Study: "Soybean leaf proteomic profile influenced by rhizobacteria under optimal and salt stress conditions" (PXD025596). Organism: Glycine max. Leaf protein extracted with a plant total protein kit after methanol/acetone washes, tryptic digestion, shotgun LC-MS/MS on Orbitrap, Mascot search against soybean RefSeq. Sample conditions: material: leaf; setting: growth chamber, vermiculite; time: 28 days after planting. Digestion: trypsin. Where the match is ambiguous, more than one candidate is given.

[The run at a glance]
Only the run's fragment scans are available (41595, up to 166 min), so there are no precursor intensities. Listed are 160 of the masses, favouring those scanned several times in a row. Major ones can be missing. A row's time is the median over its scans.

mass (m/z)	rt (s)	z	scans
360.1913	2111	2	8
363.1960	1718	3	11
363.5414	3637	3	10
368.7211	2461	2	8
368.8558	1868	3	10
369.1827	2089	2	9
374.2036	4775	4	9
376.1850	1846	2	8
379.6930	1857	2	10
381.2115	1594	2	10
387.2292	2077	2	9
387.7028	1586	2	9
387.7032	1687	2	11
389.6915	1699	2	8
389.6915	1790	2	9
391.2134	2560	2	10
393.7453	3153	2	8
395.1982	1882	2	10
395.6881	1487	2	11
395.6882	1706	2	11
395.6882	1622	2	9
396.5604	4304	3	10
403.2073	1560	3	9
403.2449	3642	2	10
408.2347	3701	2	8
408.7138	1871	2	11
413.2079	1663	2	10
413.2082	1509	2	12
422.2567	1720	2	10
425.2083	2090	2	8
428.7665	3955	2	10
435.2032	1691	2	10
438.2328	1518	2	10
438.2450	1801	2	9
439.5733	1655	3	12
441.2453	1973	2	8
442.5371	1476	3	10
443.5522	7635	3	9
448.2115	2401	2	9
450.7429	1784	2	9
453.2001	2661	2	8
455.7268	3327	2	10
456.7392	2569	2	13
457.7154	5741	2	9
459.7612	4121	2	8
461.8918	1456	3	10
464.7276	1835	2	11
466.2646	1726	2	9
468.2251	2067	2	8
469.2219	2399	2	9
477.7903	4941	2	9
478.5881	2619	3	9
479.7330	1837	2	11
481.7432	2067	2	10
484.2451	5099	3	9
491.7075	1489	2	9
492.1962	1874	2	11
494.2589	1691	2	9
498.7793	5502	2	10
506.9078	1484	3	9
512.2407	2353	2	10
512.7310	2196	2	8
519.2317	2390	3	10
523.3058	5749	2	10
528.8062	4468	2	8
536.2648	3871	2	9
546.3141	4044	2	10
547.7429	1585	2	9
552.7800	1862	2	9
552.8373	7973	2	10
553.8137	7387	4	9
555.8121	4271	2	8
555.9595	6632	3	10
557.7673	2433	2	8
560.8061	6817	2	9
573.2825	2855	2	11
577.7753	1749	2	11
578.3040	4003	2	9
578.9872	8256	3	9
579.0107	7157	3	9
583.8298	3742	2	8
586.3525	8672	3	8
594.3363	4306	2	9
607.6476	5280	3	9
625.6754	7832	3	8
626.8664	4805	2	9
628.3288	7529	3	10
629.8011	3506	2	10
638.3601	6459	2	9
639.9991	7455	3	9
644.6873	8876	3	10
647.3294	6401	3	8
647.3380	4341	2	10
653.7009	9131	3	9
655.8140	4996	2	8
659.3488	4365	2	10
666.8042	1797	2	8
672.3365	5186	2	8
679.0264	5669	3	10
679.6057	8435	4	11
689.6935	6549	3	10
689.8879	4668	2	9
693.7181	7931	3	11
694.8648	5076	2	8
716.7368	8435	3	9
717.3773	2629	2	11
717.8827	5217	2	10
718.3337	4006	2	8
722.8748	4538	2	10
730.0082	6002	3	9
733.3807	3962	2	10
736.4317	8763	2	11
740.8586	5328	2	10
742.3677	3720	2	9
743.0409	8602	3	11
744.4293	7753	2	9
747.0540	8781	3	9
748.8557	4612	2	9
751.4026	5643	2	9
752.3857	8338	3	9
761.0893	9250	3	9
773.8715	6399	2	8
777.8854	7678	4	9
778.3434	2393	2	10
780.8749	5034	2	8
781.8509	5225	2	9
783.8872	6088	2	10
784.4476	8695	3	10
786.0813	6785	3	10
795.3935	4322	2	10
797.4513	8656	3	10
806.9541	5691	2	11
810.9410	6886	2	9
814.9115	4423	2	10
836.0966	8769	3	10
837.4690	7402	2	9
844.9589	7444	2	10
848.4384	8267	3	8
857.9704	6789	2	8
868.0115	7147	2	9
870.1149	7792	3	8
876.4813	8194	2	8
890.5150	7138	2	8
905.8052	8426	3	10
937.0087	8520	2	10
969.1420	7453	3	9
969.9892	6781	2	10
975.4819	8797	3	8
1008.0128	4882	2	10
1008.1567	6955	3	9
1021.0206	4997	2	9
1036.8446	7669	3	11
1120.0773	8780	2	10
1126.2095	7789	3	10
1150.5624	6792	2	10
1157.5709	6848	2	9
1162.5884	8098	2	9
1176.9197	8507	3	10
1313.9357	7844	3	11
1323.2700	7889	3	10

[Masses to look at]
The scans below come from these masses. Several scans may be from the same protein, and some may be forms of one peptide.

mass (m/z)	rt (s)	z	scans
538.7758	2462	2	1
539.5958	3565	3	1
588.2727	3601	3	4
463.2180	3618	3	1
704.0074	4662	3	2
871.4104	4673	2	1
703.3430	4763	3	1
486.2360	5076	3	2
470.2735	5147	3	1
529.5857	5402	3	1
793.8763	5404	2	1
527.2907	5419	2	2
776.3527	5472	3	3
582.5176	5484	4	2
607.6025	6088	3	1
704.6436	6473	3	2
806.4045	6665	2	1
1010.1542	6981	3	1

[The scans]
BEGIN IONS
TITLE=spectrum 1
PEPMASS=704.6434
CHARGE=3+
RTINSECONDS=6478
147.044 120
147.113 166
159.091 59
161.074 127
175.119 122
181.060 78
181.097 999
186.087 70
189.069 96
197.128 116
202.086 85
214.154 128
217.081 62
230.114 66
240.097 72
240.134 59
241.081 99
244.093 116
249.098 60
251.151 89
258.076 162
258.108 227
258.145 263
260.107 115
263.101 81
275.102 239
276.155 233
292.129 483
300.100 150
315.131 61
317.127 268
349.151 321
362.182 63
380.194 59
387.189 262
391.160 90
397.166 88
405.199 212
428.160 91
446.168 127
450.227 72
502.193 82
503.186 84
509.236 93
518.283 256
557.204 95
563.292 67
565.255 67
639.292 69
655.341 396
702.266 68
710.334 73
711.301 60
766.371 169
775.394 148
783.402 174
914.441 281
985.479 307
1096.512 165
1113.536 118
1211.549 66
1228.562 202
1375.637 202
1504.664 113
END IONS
Suggested sequence: YQGMQEFDQAMQHLEEK
Chance of being right: 99%
Source protein: 1,4-alpha-glucan-branching enzyme 1, chloroplastic/amyloplastic (LOC100785968, I1NAK9)
Ion assignments: y1 = 147.113 | y2 = 276.155 | y3 = 405.199 | y4 = 518.283 | y5 = 655.341 | y6 = 783.402 | y7 = 914.441 | y8 = 985.479 | y9 = 1113.536 | y10 = 1228.562 | y11 = 1375.637 | y12 = 1504.664 | b2 = 292.129 | b3 = 349.151 | y2-H2O = 258.145 | y3-H2O = 387.189 | y6-NH3 = 766.371 | y9-NH3 = 1096.512 | b2-NH3 = 275.102 | int GM-CO = 161.074 | int QG = 186.087 | int GM = 189.069 | int QE-CO = 230.114 | int QE-H2O = 240.097 | int DQ = 244.093 | int HL = 251.151 | int QE = 258.108 | int MQ = 260.107 | int FD = 263.101 | int DQA = 315.131 | int QGM = 317.127 | int HLE-H2O = 362.182 | int HLE = 380.194 | int FDQ = 391.160 | int MQH = 397.166 | int GMQE = 446.168 | int HLEE = 509.236

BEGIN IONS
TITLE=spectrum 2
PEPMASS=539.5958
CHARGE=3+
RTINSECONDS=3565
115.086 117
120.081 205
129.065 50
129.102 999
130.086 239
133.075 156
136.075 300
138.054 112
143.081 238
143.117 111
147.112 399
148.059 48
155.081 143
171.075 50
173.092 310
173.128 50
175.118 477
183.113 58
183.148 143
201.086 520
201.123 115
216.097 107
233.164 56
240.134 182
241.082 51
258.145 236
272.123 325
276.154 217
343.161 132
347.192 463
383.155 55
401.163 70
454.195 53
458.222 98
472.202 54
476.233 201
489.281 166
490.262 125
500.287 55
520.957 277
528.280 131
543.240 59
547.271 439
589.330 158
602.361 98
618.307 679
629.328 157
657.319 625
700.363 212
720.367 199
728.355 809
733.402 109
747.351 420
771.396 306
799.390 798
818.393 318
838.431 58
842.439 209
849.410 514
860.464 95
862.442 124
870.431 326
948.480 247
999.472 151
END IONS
Suggested sequence: LREEEAAAEAAEAEK
Chance of being right: 99%
Source protein: Large ribosomal subunit protein uL29c (LOC100305741, C6SWH0)
Ion assignments: y1 = 147.112 | y2 = 276.154 | y3 = 347.192 | y4 = 476.233 | y5 = 547.271 | y6 = 618.307 | y7 = 747.351 | y8 = 818.393 | b4 = 528.280 | b5 = 657.319 | b6 = 728.355 | b7 = 799.390 | b8 = 870.431 | b9 = 999.472 | y1-H2O = 129.102 | y1-NH3 = 130.086 | y2-H2O = 258.145 | y4-H2O = 458.222 | a5 = 629.328 | a6 = 700.363 | a7 = 771.396 | a8 = 842.439 | int AA-CO = 115.086 | int AA = 143.081 | int EA-CO = 173.092 | int EA = 201.086 | int EAA = 272.123 | int EAAA = 343.161 | int EEAA = 401.163

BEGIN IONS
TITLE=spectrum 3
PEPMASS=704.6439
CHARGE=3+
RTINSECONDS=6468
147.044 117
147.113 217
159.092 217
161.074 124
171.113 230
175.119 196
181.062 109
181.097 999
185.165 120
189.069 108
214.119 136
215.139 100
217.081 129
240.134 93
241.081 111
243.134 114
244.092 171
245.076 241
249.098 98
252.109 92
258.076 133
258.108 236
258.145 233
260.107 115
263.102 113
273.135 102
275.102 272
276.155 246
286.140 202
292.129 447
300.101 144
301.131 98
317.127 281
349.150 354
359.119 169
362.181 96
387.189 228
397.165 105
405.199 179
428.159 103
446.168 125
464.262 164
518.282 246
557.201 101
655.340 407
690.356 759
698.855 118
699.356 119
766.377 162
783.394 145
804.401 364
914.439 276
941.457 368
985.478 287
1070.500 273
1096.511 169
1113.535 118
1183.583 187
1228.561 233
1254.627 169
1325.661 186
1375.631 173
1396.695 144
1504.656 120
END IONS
The same precursor as scan 1 and at about the same time. Recurring here: scan 1's y4, y5, y6, y7, y8, y9, y10 and y11.
Suggested sequence: YQGMQEFDQAMQHLEEK
Chance of being right: 99%
Source protein: 1,4-alpha-glucan-branching enzyme 1, chloroplastic/amyloplastic (LOC100785968, I1NAK9)
Ion assignments: y1 = 147.113 | y2 = 276.155 | y3 = 405.199 | y4 = 518.282 | y5 = 655.340 | y6 = 783.394 | y7 = 914.439 | y8 = 985.478 | y9 = 1113.535 | y10 = 1228.561 | y11 = 1375.631 | b2 = 292.129 | b3 = 349.150 | y2-H2O = 258.145 | y3-H2O = 387.189 | y6-NH3 = 766.377 | y9-NH3 = 1096.511 | b2-NH3 = 275.102 | int QGM = 317.127 | int MQH = 397.165 | int GMQE = 446.168

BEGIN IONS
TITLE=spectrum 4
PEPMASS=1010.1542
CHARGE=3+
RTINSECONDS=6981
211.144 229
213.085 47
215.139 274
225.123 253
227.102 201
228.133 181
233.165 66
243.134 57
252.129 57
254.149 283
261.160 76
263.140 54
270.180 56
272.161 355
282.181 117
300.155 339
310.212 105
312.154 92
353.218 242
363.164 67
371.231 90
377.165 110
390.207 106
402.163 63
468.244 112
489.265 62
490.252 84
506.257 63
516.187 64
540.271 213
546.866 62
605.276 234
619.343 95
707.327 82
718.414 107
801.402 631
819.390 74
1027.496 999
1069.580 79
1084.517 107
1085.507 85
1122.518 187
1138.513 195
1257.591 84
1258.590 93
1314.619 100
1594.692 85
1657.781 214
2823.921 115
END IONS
Suggested sequence: TAVVYALADEAEPALADATEPEPVDLDDK
Chance of being right: 90%
Source protein: 1,4-alpha-glucan-branching enzyme 1, chloroplastic/amyloplastic (LOC100785968, I1NAK9)
Ion assignments: y3 = 377.165 | y4 = 490.252 | y5 = 605.276 | y7 = 801.402 | y9 = 1027.496 | y11 = 1257.591 | b3 = 272.161 | b4 = 371.231 | b7 = 718.414 | y10-H2O = 1138.513 | b3-H2O = 254.149 | b4-H2O = 353.218 | int EP = 227.102 | int VY = 263.140 | int AVV = 270.180 | int PAL = 282.181 | int LAD = 300.155 | int PVD = 312.154 | int PALAD = 468.244 | int PVDLD = 540.271 | y11 13C = 1258.590

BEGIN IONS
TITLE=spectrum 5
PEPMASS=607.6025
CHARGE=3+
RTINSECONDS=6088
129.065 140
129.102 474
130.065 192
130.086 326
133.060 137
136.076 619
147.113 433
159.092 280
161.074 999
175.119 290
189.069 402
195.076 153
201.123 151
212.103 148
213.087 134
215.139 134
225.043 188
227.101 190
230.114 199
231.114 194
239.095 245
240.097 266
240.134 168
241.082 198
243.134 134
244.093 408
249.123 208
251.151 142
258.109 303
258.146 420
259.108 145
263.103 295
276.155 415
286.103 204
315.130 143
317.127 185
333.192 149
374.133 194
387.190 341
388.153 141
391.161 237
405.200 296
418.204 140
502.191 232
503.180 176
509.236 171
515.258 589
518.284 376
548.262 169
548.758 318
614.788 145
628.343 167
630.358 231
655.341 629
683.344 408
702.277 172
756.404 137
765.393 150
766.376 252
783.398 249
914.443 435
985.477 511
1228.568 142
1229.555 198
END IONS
Against scan 1, the neutral mass is about 291.12 Da lighter. The peaks in common include that scan's y2, y3, y4, y5, y6, y7, y8 and y10.
Suggested sequence: GMQEFDQAMQHLEEK
Chance of being right: 99%
Source protein: 1,4-alpha-glucan-branching enzyme 1, chloroplastic/amyloplastic (LOC100785968, I1NAK9)
Ion assignments: y1 = 147.113 | y2 = 276.155 | y3 = 405.200 | y4 = 518.284 | y5 = 655.341 | y6 = 783.398 | y7 = 914.443 | y8 = 985.477 | y10 = 1228.568 | y10 2+ = 614.788 | b2 = 189.069 | b3 = 317.127 | y1-H2O = 129.102 | y1-NH3 = 130.086 | y2-H2O = 258.146 | y3-H2O = 387.190 | y6-H2O = 765.393 | y6-NH3 = 766.376 | y9-H2O 2+ = 548.262 | y9-NH3 2+ = 548.758 | a2 = 161.074 | int LE-CO = 215.139 | int QE-CO = 230.114 | int QE-H2O = 240.097 | int LE = 243.134 | int DQ = 244.093 | int HL = 251.151 | int QE = 258.109 | int FD = 263.103 | int DQA = 315.130 | int FDQ = 391.161 | int HLEE = 509.236

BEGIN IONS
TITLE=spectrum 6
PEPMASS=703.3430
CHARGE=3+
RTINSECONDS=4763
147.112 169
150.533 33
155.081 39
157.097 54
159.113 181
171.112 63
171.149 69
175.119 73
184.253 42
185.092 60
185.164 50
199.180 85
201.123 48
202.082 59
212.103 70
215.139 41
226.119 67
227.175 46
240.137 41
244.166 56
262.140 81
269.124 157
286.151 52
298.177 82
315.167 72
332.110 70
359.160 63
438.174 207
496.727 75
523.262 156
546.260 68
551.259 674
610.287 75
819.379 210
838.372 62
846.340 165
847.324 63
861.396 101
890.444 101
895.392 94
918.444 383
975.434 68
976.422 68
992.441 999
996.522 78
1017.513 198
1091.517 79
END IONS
Suggested sequence: GDQHLPNGVVVPGNNNSFDK
Chance of being right: 99%
Source protein: 1,4-alpha-glucan-branching enzyme 1, chloroplastic/amyloplastic (LOC100785968, I1NAK9)
Ion assignments: y1 = 147.112 | y2 = 262.140 | y5 = 610.287 | y7 = 838.372 | y8 = 895.392 | y9 = 992.441 | y9 2+ = 496.727 | y10 = 1091.517 | y10 2+ = 546.260 | b4 = 438.174 | b5 = 551.259 | b8 = 819.379 | b9 = 918.444 | b10 = 1017.513 | a5 = 523.262 | a9 = 890.444 | int PG = 155.081 | int GV = 157.097 | int NS = 202.082 | int PN = 212.103 | int PNG = 269.124

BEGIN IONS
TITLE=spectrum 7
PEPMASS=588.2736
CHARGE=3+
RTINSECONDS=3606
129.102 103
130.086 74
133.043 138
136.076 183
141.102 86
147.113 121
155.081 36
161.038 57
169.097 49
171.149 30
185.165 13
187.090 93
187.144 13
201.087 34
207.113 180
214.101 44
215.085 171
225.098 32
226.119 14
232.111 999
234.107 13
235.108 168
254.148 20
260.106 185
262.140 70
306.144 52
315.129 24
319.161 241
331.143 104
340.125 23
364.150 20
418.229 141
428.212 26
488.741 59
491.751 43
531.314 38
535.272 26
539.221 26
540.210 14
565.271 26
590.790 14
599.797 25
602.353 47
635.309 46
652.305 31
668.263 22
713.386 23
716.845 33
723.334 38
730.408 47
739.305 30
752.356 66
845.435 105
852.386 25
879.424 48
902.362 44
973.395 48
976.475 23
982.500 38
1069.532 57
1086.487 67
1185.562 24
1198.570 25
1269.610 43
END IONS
Suggested sequence: C(cam)VAYAESHDQALVGDK
Chance of being right: 99%
Source protein: 1,4-alpha-glucan-branching enzyme 1, chloroplastic/amyloplastic (LOC100785968, I1NAK9)
Ion assignments: y1 = 147.113 | y2 = 262.140 | y3 = 319.161 | y4 = 418.229 | y5 = 531.314 | y6 = 602.353 | y7 = 730.408 | y8 = 845.435 | y9 = 982.500 | y9 2+ = 491.751 | y10 = 1069.532 | y10 2+ = 535.272 | y11 = 1198.570 | y11 2+ = 599.797 | y12 = 1269.610 | y12 2+ = 635.309 | y13 2+ = 716.845 | y14 2+ = 752.356 | b2 = 260.106 | b3 = 331.143 | y1-H2O = 129.102 | y1-NH3 = 130.086 | y7-NH3 = 713.386 | y11-H2O 2+ = 590.790 | a1 = 133.043 | a2 = 232.111 | int AE = 201.087 | int AY-CO = 207.113 | int SH = 225.098 | int AY = 235.108 | int AYA = 306.144 | int DQA = 315.129 | int SHD = 340.125 | int YAE = 364.150 | int DQAL = 428.212 | Y immonium = 136.076

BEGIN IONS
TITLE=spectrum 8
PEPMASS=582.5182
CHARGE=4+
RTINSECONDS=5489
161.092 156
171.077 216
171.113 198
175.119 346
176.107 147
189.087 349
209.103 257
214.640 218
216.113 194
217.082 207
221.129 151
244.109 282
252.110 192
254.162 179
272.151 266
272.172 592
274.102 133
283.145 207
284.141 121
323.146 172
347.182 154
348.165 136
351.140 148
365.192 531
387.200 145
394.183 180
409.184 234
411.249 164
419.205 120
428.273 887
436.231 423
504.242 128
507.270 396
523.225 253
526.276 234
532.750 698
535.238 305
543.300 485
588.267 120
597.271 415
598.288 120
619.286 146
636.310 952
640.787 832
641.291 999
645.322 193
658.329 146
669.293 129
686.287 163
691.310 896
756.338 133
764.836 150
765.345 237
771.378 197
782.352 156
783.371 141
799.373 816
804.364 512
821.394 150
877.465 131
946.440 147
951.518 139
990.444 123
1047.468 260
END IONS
Suggested sequence: LNHAAEYFTSEGWYDDRPR
Chance of being right: 99%
Source protein: 1,4-alpha-glucan-branching enzyme 1, chloroplastic/amyloplastic (LOC100785968, I1NAK9)
Ion assignments: y1 = 175.119 | y2 = 272.172 | y3 = 428.273 | y3 2+ = 214.640 | y4 = 543.300 | y4 2+ = 272.151 | y5 = 658.329 | y6 = 821.394 | y7 2+ = 504.242 | y8 2+ = 532.750 | y9 2+ = 597.271 | y10 2+ = 640.787 | y11 2+ = 691.310 | b3 = 365.192 | b4 = 436.231 | b5 = 507.270 | b6 = 636.310 | b7 = 799.373 | b8 = 946.440 | y2-H2O = 254.162 | y3-NH3 = 411.249 | y4-NH3 = 526.276 | y6-NH3 = 804.364 | y7-NH3 = 990.444 | y8-NH3 = 1047.468 | y9-H2O 2+ = 588.267 | y12-NH3 2+ = 756.338 | b3-H2O = 347.182 | b3-NH3 = 348.165 | b4-NH3 = 419.205 | b6-NH3 = 619.286 | b7-NH3 = 782.352 | a7 = 771.378 | int TS-CO = 161.092 | int TS-H2O = 171.077 | int TS = 189.087 | int HA = 209.103 | int GW-CO = 216.113 | int SE = 217.082 | int GW = 244.109 | int NH = 252.110 | int SEG = 274.102 | int NHA = 323.146 | int NHAA = 394.183 | int HAAE = 409.184 | y10 2+ 13C = 641.291

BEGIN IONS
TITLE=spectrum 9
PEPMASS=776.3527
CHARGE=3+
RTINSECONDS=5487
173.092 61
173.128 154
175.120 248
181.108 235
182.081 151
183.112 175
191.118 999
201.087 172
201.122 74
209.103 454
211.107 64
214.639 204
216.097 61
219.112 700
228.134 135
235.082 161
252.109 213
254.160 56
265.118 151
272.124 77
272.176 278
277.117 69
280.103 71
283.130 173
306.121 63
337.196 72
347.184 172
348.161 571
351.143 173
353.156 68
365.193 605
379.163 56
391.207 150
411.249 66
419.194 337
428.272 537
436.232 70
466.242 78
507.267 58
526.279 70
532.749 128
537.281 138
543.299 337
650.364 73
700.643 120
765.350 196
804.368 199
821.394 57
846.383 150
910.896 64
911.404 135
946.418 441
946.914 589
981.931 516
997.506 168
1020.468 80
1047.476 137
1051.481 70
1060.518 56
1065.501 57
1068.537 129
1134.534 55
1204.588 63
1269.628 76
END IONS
Same neutral mass as scan 8, at another charge and at about the same time. Recurring here: scan 8's b5, y1, y2, y3, y3 2+, y4, y6 and y8 2+.
Suggested sequence: LNHAAEYFTSEGWYDDRPR
Chance of being right: 99%
Source protein: 1,4-alpha-glucan-branching enzyme 1, chloroplastic/amyloplastic (LOC100785968, I1NAK9)
Ion assignments: y1 = 175.120 | y2 = 272.176 | y3 = 428.272 | y3 2+ = 214.639 | y4 = 543.299 | y6 = 821.394 | y8 2+ = 532.749 | y13 2+ = 846.383 | y14 2+ = 910.896 | y15 2+ = 946.418 | y16 2+ = 981.931 | y17 3+ = 700.643 | b2 = 228.134 | b3 = 365.193 | b4 = 436.232 | b5 = 507.267 | b9 = 1047.476 | b10 = 1134.534 | y2-H2O = 254.160 | y3-NH3 = 411.249 | y4-NH3 = 526.279 | y6-NH3 = 804.368 | b2-NH3 = 211.107 | b3-H2O = 347.184 | b3-NH3 = 348.161 | a3 = 337.196 | int AE-CO = 173.092 | int HA-CO = 181.108 | int AE = 201.087 | int HA = 209.103 | int NH = 252.109 | int AAE = 272.124 | y14 2+ 13C = 911.404 | y15 2+ 13C = 946.914

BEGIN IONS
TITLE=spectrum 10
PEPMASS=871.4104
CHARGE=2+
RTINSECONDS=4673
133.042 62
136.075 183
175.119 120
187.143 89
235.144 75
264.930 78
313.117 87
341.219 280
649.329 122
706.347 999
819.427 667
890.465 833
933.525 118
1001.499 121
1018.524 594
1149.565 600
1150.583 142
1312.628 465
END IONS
Suggested sequence: VGDGTYMQALGGSTQTR
Chance of being right: 99%
Source protein: Uncharacterized protein (LOC100817415, I1KRI3)
Ion assignments: y1 = 175.119 | y6 = 649.329 | y7 = 706.347 | y8 = 819.427 | y9 = 890.465 | y10 = 1018.524 | y11 = 1149.565 | y12 = 1312.628 | y10-NH3 = 1001.499 | Y immonium = 136.075

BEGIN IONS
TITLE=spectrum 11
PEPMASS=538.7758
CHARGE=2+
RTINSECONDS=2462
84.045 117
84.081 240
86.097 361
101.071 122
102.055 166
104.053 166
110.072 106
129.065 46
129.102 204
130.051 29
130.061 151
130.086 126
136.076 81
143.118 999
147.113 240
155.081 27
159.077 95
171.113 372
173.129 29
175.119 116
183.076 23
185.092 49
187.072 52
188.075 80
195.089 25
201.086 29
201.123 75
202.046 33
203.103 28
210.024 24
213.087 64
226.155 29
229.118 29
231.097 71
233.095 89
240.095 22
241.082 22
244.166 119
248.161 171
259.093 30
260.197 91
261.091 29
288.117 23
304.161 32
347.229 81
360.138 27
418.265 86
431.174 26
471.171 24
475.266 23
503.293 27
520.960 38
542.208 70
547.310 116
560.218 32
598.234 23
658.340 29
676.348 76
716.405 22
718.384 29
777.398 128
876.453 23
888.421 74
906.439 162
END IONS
Suggested sequence: AVETEEAVTK
Chance of being right: 99%
Source protein: EF-hand domain-containing protein (GLYMA_12G227800, I1LV45)
Ion assignments: y1 = 147.113 | y2 = 248.161 | y3 = 347.229 | y4 = 418.265 | y5 = 547.310 | y6 = 676.348 | y7 = 777.398 | y8 = 906.439 | b2 = 171.113 | y1-H2O = 129.102 | y1-NH3 = 130.086 | y6-H2O = 658.340 | y8-H2O = 888.421 | a2 = 143.118 | int VT-CO = 173.129 | int EA-H2O = 183.076 | int EA = 201.086 | int VT = 201.123 | int ET-CO = 203.103 | int ET-H2O = 213.087 | int VE = 229.118 | int ET = 231.097 | int EE-H2O = 241.082 | int EE = 259.093 | int ETE = 360.138 | int TEEA = 431.174 | E-H2O immonium = 84.045 | K-NH3 immonium = 84.081 | E immonium = 102.055

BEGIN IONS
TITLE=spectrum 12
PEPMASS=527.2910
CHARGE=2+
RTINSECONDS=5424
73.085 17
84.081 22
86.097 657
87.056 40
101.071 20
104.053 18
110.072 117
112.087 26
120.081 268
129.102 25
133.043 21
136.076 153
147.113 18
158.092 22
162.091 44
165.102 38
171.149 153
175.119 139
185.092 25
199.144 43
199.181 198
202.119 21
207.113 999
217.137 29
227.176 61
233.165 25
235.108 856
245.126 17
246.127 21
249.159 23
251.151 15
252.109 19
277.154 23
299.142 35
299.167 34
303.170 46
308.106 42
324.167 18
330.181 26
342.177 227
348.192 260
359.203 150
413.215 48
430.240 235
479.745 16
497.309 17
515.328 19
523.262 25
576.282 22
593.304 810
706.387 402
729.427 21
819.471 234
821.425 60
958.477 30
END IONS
Suggested sequence: SFLIYAPSR
Chance of being right: 99%
Source protein: 1,4-alpha-glucan-branching enzyme 1, chloroplastic/amyloplastic (LOC100785968, I1NAK9)
Ion assignments: y1 = 175.119 | y3 = 359.203 | y4 = 430.240 | y5 = 593.304 | y6 = 706.387 | y7 = 819.471 | b2 = 235.108 | b3 = 348.192 | y1-NH3 = 158.092 | y2-NH3 = 245.126 | y3-NH3 = 342.177 | y4-NH3 = 413.215 | y5-NH3 = 576.282 | b3-H2O = 330.181 | a2 = 207.113 | int PS = 185.092 | int LI-CO = 199.181 | int LI = 227.176 | int IY-CO = 249.159 | int IY = 277.154 | L/I immonium = 86.097 | R-NH3 immonium = 112.087 | F immonium = 120.081 | Y immonium = 136.076

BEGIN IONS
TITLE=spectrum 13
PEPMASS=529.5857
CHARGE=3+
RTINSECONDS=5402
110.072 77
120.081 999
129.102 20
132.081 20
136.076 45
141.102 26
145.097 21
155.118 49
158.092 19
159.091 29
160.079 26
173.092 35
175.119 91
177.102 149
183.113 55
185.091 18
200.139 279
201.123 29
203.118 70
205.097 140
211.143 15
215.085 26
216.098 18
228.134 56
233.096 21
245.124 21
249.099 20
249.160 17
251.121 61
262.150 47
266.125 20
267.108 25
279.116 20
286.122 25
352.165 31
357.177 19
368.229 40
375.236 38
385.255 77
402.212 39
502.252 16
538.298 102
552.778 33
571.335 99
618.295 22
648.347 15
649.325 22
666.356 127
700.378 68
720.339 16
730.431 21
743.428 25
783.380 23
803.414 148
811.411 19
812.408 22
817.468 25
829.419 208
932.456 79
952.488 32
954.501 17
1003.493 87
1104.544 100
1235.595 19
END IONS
Suggested sequence: FGFMTAEHQYISR
Chance of being right: 99%
Source protein: 1,4-alpha-glucan-branching enzyme 1, chloroplastic/amyloplastic (LOC100785968, I1NAK9)
Ion assignments: y1 = 175.119 | y2 = 262.150 | y3 = 375.236 | y4 = 538.298 | y5 = 666.356 | y6 = 803.414 | y6 2+ = 402.212 | y7 = 932.456 | y8 = 1003.493 | y8 2+ = 502.252 | y9 = 1104.544 | y9 2+ = 552.778 | y10 = 1235.595 | y10 2+ = 618.295 | y12 2+ = 720.339 | b2 = 205.097 | b3 = 352.165 | y1-NH3 = 158.092 | y2-NH3 = 245.124 | y5-H2O = 648.347 | y5-NH3 = 649.325 | a2 = 177.102 | int TA-CO = 145.097 | int TA = 173.092 | int IS-H2O = 183.113 | int IS = 201.123 | int MT-H2O = 215.085 | int MT = 233.096 | int EH-H2O = 249.099 | int FM-CO = 251.121 | int HQ = 266.125 | int EH = 267.108 | int FM = 279.116 | H immonium = 110.072 | F immonium = 120.081 | Y immonium = 136.076

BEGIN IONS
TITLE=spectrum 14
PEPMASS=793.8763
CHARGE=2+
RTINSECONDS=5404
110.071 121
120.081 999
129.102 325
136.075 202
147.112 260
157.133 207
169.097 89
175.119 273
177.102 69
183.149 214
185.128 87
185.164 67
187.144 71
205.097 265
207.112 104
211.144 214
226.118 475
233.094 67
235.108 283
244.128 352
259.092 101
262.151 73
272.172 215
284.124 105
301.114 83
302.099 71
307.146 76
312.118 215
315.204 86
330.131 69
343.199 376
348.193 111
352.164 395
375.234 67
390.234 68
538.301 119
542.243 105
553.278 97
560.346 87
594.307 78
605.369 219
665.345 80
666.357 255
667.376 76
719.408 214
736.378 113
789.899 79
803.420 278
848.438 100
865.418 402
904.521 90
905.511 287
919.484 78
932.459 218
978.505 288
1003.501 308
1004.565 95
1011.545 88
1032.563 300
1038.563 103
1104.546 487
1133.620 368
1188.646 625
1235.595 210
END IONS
Same neutral mass as scan 13, in a different charge state and at about the same time. Shared peaks include that scan's y3, y4, y5, y6, y7, y8, y9 and y10.
Suggested sequence: FGFMTAEHQYISR
Chance of being right: 99%
Source protein: 1,4-alpha-glucan-branching enzyme 1, chloroplastic/amyloplastic (LOC100785968, I1NAK9)
Ion assignments: y1 = 175.119 | y2 = 262.151 | y3 = 375.234 | y4 = 538.301 | y5 = 666.357 | y6 = 803.420 | y7 = 932.459 | y8 = 1003.501 | y9 = 1104.546 | y10 = 1235.595 | b2 = 205.097 | b3 = 352.164 | a2 = 177.102 | H immonium = 110.071 | F immonium = 120.081 | Y immonium = 136.075

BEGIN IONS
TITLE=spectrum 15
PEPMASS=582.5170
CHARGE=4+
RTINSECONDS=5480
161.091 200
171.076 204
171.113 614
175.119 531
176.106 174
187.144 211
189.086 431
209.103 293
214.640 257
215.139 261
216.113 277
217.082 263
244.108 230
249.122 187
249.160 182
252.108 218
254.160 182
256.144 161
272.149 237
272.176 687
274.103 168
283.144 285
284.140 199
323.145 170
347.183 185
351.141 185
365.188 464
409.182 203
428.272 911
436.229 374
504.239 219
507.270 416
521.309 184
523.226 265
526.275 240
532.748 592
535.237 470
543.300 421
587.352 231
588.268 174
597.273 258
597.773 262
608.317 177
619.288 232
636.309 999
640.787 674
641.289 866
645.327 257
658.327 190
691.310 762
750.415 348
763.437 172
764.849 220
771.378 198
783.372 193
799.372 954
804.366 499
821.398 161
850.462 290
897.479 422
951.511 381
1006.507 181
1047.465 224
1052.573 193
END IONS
The same neutral mass as scan 9, at another charge and at about the same time. Recurring here: scan 9's b4, b5, y1, y3, y3 2+, y4, y6 and y8 2+.
Suggested sequence: LNHAAEYFTSEGWYDDRPR
Chance of being right: 99%
Source protein: 1,4-alpha-glucan-branching enzyme 1, chloroplastic/amyloplastic (LOC100785968, I1NAK9)
Ion assignments: y1 = 175.119 | y3 = 428.272 | y3 2+ = 214.640 | y4 = 543.300 | y4 2+ = 272.149 | y5 = 658.327 | y6 = 821.398 | y7 2+ = 504.239 | y8 2+ = 532.748 | y9 2+ = 597.273 | y10 2+ = 640.787 | y11 2+ = 691.310 | y12 2+ = 764.849 | b3 = 365.188 | b4 = 436.229 | b5 = 507.270 | b6 = 636.309 | b7 = 799.372 | y2-H2O = 254.160 | y4-NH3 = 526.275 | y6-NH3 = 804.366 | y8-NH3 = 1047.465 | y9-H2O 2+ = 588.268 | b3-H2O = 347.183 | b6-NH3 = 619.288 | a6 = 608.317 | a7 = 771.378 | int TS-CO = 161.091 | int TS-H2O = 171.076 | int TS = 189.086 | int HA = 209.103 | int GW-CO = 216.113 | int SE = 217.082 | int GW = 244.108 | int FT = 249.122 | int NH = 252.108 | int SEG = 274.103 | int NHA = 323.145 | int HAAE = 409.182 | y9 2+ 13C = 597.773 | y10 2+ 13C = 641.289

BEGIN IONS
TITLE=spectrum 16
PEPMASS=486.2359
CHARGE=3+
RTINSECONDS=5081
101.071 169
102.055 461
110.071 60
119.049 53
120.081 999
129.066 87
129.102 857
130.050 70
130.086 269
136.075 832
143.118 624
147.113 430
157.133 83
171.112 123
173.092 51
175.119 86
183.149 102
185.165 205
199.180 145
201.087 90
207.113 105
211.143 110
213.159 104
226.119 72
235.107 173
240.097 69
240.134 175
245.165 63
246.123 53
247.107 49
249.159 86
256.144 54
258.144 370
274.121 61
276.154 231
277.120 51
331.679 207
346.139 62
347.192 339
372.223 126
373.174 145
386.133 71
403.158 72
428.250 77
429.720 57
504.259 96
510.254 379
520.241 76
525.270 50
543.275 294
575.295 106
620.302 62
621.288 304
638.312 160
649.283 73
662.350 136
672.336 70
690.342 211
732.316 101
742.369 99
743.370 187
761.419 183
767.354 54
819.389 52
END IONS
Suggested sequence: GLKEDFEQYAEK
Chance of being right: 99%
Source protein: ACB domain-containing protein (C6T1E0)
Ion assignments: y1 = 147.113 | y2 = 276.154 | y3 = 347.192 | y4 = 510.254 | y5 = 638.312 | y6 = 767.354 | b2 = 171.112 | b4 = 428.250 | b5 = 543.275 | b6 = 690.342 | b7 = 819.389 | y1-H2O = 129.102 | y1-NH3 = 130.086 | y2-H2O = 258.144 | y5-H2O = 620.302 | y5-NH3 = 621.288 | b5-H2O = 525.270 | b6-H2O = 672.336 | a2 = 143.118 | a6 = 662.350 | int AE-CO = 173.092 | int AE = 201.087 | int YA-CO = 207.113 | int YA = 235.107 | int KED = 373.174 | int KEDF = 520.241 | Q immonium = 101.071 | E immonium = 102.055 | F immonium = 120.081 | Y immonium = 136.075

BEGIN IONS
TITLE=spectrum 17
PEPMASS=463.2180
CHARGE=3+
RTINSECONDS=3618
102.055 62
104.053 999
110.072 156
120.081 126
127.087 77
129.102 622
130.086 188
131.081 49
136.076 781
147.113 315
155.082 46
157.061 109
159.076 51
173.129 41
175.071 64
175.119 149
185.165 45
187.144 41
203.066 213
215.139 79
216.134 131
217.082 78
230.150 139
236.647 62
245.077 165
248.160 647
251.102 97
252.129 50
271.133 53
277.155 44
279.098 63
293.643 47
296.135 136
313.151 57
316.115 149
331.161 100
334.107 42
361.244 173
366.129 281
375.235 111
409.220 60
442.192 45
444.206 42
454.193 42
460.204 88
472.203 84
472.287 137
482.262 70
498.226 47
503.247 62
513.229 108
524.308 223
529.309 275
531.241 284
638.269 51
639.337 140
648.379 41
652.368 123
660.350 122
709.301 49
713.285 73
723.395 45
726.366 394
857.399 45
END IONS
Suggested sequence: SKDEAMSDYITK
Chance of being right: 99%
Source protein: ACB domain-containing protein (C6T1E0)
Ion assignments: y1 = 147.113 | y2 = 248.160 | y3 = 361.244 | y4 = 524.308 | y5 = 639.337 | y6 = 726.366 | y7 = 857.399 | b2 = 216.134 | b3 = 331.161 | b4 = 460.204 | b5 = 531.241 | y1-H2O = 129.102 | y1-NH3 = 130.086 | y2-H2O = 230.150 | b3-H2O = 313.151 | b4-H2O = 442.192 | b5-H2O = 513.229 | a5 = 503.247 | int SD-CO = 175.071 | int IT-CO = 187.144 | int SD = 203.066 | int IT = 215.139 | int DE-CO = 217.082 | int DE = 245.077 | int DY-CO = 251.102 | int YI = 277.155 | int DY = 279.098 | int DEA = 316.115 | int MSD = 334.107 | int SDY = 366.129 | int KDEA = 444.206 | E immonium = 102.055 | M immonium = 104.053 | Y immonium = 136.076
Likely co-fragmented peptide: SAHIC(cam)SAMGPSIR/3 at m/z 462.89, with b2 = 159.076 | y1 = 175.119 | b3 = 296.135 | y3 = 375.235 | b4 = 409.220 | y4 = 472.287 | y5 = 529.309 | y6 = 660.350

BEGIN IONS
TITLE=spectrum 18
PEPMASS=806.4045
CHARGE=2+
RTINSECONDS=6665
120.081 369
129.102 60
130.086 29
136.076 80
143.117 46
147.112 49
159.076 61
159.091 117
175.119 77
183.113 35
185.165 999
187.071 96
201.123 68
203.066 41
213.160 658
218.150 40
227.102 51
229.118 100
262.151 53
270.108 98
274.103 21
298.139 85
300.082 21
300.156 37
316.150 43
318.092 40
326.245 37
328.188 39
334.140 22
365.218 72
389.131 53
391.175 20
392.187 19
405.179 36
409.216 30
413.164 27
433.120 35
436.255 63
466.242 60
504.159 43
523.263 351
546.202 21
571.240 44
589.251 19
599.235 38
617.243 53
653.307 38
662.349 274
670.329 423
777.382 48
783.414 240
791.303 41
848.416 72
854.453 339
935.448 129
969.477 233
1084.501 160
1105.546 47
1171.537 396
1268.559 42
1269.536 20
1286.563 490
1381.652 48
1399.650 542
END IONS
Suggested sequence: IVLDSDDALFGGFSR
Chance of being right: 99%
Source protein: 1,4-alpha-glucan-branching enzyme 1, chloroplastic/amyloplastic (LOC100785968, I1NAK9)
Ion assignments: y1 = 175.119 | y2 = 262.151 | y3 = 409.216 | y4 = 466.242 | y5 = 523.263 | y6 = 670.329 | y7 = 783.414 | y8 = 854.453 | y9 = 969.477 | y10 = 1084.501 | y11 = 1171.537 | y12 = 1286.563 | y13 = 1399.650 | b2 = 213.160 | b3 = 326.245 | y6-NH3 = 653.307 | y12-H2O = 1268.559 | y12-NH3 = 1269.536 | a2 = 185.165 | int DA-CO = 159.076 | int DA = 187.071 | int LD-CO = 201.123 | int DS = 203.066 | int LD = 229.118 | int LDS-H2O = 298.139 | int DSD-H2O = 300.082 | int DAL = 300.156 | int LDS = 316.150 | int DSD = 318.092 | int VLD = 328.188 | int SDDA = 389.131 | int DSDD = 433.120 | F immonium = 120.081

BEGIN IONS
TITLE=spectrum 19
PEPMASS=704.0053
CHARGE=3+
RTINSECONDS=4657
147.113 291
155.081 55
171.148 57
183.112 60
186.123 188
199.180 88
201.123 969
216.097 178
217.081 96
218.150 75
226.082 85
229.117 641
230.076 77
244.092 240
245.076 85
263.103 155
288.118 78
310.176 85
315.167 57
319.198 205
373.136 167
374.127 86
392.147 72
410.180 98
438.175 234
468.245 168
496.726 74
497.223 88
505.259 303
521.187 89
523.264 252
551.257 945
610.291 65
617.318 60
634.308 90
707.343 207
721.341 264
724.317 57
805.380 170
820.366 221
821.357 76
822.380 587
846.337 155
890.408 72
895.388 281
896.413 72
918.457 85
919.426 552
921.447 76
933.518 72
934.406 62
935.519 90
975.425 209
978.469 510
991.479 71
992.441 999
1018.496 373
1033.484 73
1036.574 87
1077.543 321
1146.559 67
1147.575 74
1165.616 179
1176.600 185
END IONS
Suggested sequence: GDQHLPN(deam)GVVVPGNNNSFDK with an M+1 precursor
Chance of being right: 90%
Source protein: 1,4-alpha-glucan-branching enzyme 1, chloroplastic/amyloplastic (LOC100785968, I1NAK9)
Ion assignments: y1 = 147.113 | y5 = 610.291 | y6 = 724.317 | y8 = 895.388 | y9 = 992.441 | y9 2+ = 496.726 | b4 = 438.175 | b5 = 551.257 | b8 = 820.366 | b9 = 919.426 | b10 = 1018.496 | y7-NH3 = 821.357 | y9-NH3 = 975.425 | a4 = 410.180 | a5 = 523.264 | int PN(deam)GVV = 468.245 | y9 2+ 13C = 497.223
Likely co-fragmented peptide: VEFDEEGKVVGVTSEGETAK/3 at m/z 704.01, with y2 = 218.150 | b2 = 229.117 | y3 = 319.198 | y5 = 505.259 | y6 = 634.308 | y7 = 721.341 | y8 = 822.380 | y9 = 921.447 | y10 = 978.469 | b9 = 1033.484 | y11 = 1077.543

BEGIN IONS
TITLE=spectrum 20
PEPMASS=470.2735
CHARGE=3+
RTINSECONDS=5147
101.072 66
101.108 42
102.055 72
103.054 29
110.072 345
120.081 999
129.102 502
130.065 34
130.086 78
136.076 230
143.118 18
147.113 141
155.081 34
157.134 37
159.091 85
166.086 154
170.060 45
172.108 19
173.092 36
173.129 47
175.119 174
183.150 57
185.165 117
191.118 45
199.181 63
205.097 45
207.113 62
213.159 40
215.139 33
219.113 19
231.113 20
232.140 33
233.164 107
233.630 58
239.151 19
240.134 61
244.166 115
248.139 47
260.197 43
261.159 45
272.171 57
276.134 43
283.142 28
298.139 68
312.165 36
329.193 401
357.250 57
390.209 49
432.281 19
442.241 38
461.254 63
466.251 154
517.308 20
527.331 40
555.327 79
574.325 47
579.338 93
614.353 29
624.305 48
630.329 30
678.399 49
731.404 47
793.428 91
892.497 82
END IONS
Suggested sequence: KQFIVDVLHPGR
Chance of being right: 99%
Source protein: a variant or close relative of 40S ribosomal protein S24 (LOC100499673, C6SVB8)
Ion assignments: y1 = 175.119 | y2 = 232.140 | y3 = 329.193 | y4 = 466.251 | y4 2+ = 233.630 | y5 = 579.338 | y6 = 678.399 | y7 = 793.428 | y8 = 892.497 | b4 = 517.308 | b6 = 731.404 | y3-NH3 = 312.165 | b2-H2O = 239.151 | b2-NH3 = 240.134 | b2-H2O 2+ = 120.081 | a1 = 101.108 | int PG = 155.081 | int IV-CO = 185.165 | int IV = 213.159 | int FI-CO = 233.164 | int QF-CO = 248.139 | int FI = 261.159 | int QF = 276.134 | Q immonium = 101.072 | H immonium = 110.072

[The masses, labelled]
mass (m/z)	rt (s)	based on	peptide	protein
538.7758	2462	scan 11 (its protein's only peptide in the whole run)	AVETEEAVTK	EF-hand domain-containing protein (I1LV45) (rests on one peptide)
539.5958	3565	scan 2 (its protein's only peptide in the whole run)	LREEEAAAEAAEAEK	Large ribosomal subunit protein uL29c (C6SWH0) (rests on one peptide)
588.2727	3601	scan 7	C(cam)VAYAESHDQALVGDK	1,4-alpha-glucan-branching enzyme 1, chloroplastic/amyloplastic (I1NAK9)
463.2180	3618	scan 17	SKDEAMSDYITK	ACB domain-containing protein (C6T1E0)
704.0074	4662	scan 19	GDQHLPN(deam)GVVVPGNNNSFDK with an M+1 precursor	1,4-alpha-glucan-branching enzyme 1, chloroplastic/amyloplastic (I1NAK9)
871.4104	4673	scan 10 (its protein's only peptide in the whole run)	VGDGTYMQALGGSTQTR	Uncharacterized protein (I1KRI3) (rests on one peptide)
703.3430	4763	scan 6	GDQHLPNGVVVPGNNNSFDK	1,4-alpha-glucan-branching enzyme 1, chloroplastic/amyloplastic (I1NAK9)
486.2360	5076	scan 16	GLKEDFEQYAEK	ACB domain-containing protein (C6T1E0)
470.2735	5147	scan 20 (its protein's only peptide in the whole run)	KQFIVDVLHPGR	a variant or close relative of 40S ribosomal protein S24 (C6SVB8) (rests on one peptide)
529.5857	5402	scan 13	FGFMTAEHQYISR	1,4-alpha-glucan-branching enzyme 1, chloroplastic/amyloplastic (I1NAK9)
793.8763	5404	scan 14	FGFMTAEHQYISR	1,4-alpha-glucan-branching enzyme 1, chloroplastic/amyloplastic (I1NAK9)
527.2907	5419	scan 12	SFLIYAPSR	1,4-alpha-glucan-branching enzyme 1, chloroplastic/amyloplastic (I1NAK9)
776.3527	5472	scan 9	LNHAAEYFTSEGWYDDRPR	1,4-alpha-glucan-branching enzyme 1, chloroplastic/amyloplastic (I1NAK9)
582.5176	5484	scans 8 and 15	LNHAAEYFTSEGWYDDRPR	1,4-alpha-glucan-branching enzyme 1, chloroplastic/amyloplastic (I1NAK9)
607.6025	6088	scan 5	GMQEFDQAMQHLEEK	1,4-alpha-glucan-branching enzyme 1, chloroplastic/amyloplastic (I1NAK9)
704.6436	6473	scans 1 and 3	YQGMQEFDQAMQHLEEK	1,4-alpha-glucan-branching enzyme 1, chloroplastic/amyloplastic (I1NAK9)
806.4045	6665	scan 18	IVLDSDDALFGGFSR	1,4-alpha-glucan-branching enzyme 1, chloroplastic/amyloplastic (I1NAK9)
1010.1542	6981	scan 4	TAVVYALADEAEPALADATEPEPVDLDDK	1,4-alpha-glucan-branching enzyme 1, chloroplastic/amyloplastic (I1NAK9)

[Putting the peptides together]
- Scans 1, 3, 4, 5, 6, 7, 8, 9, 12, 13, 14, 15, 18 and 19: 9 peptides of 1,4-alpha-glucan-branching enzyme 1, chloroplastic/amyloplastic (LOC100785968, I1NAK9). These scans cover residues 608-623, 689-708, 723-752 and 794-865 of its 868 residues.
- Scans 16 and 17: 2 peptides of ACB domain-containing protein (C6T1E0). These scans cover residues 2-13 and 67-78 of its 90 residues.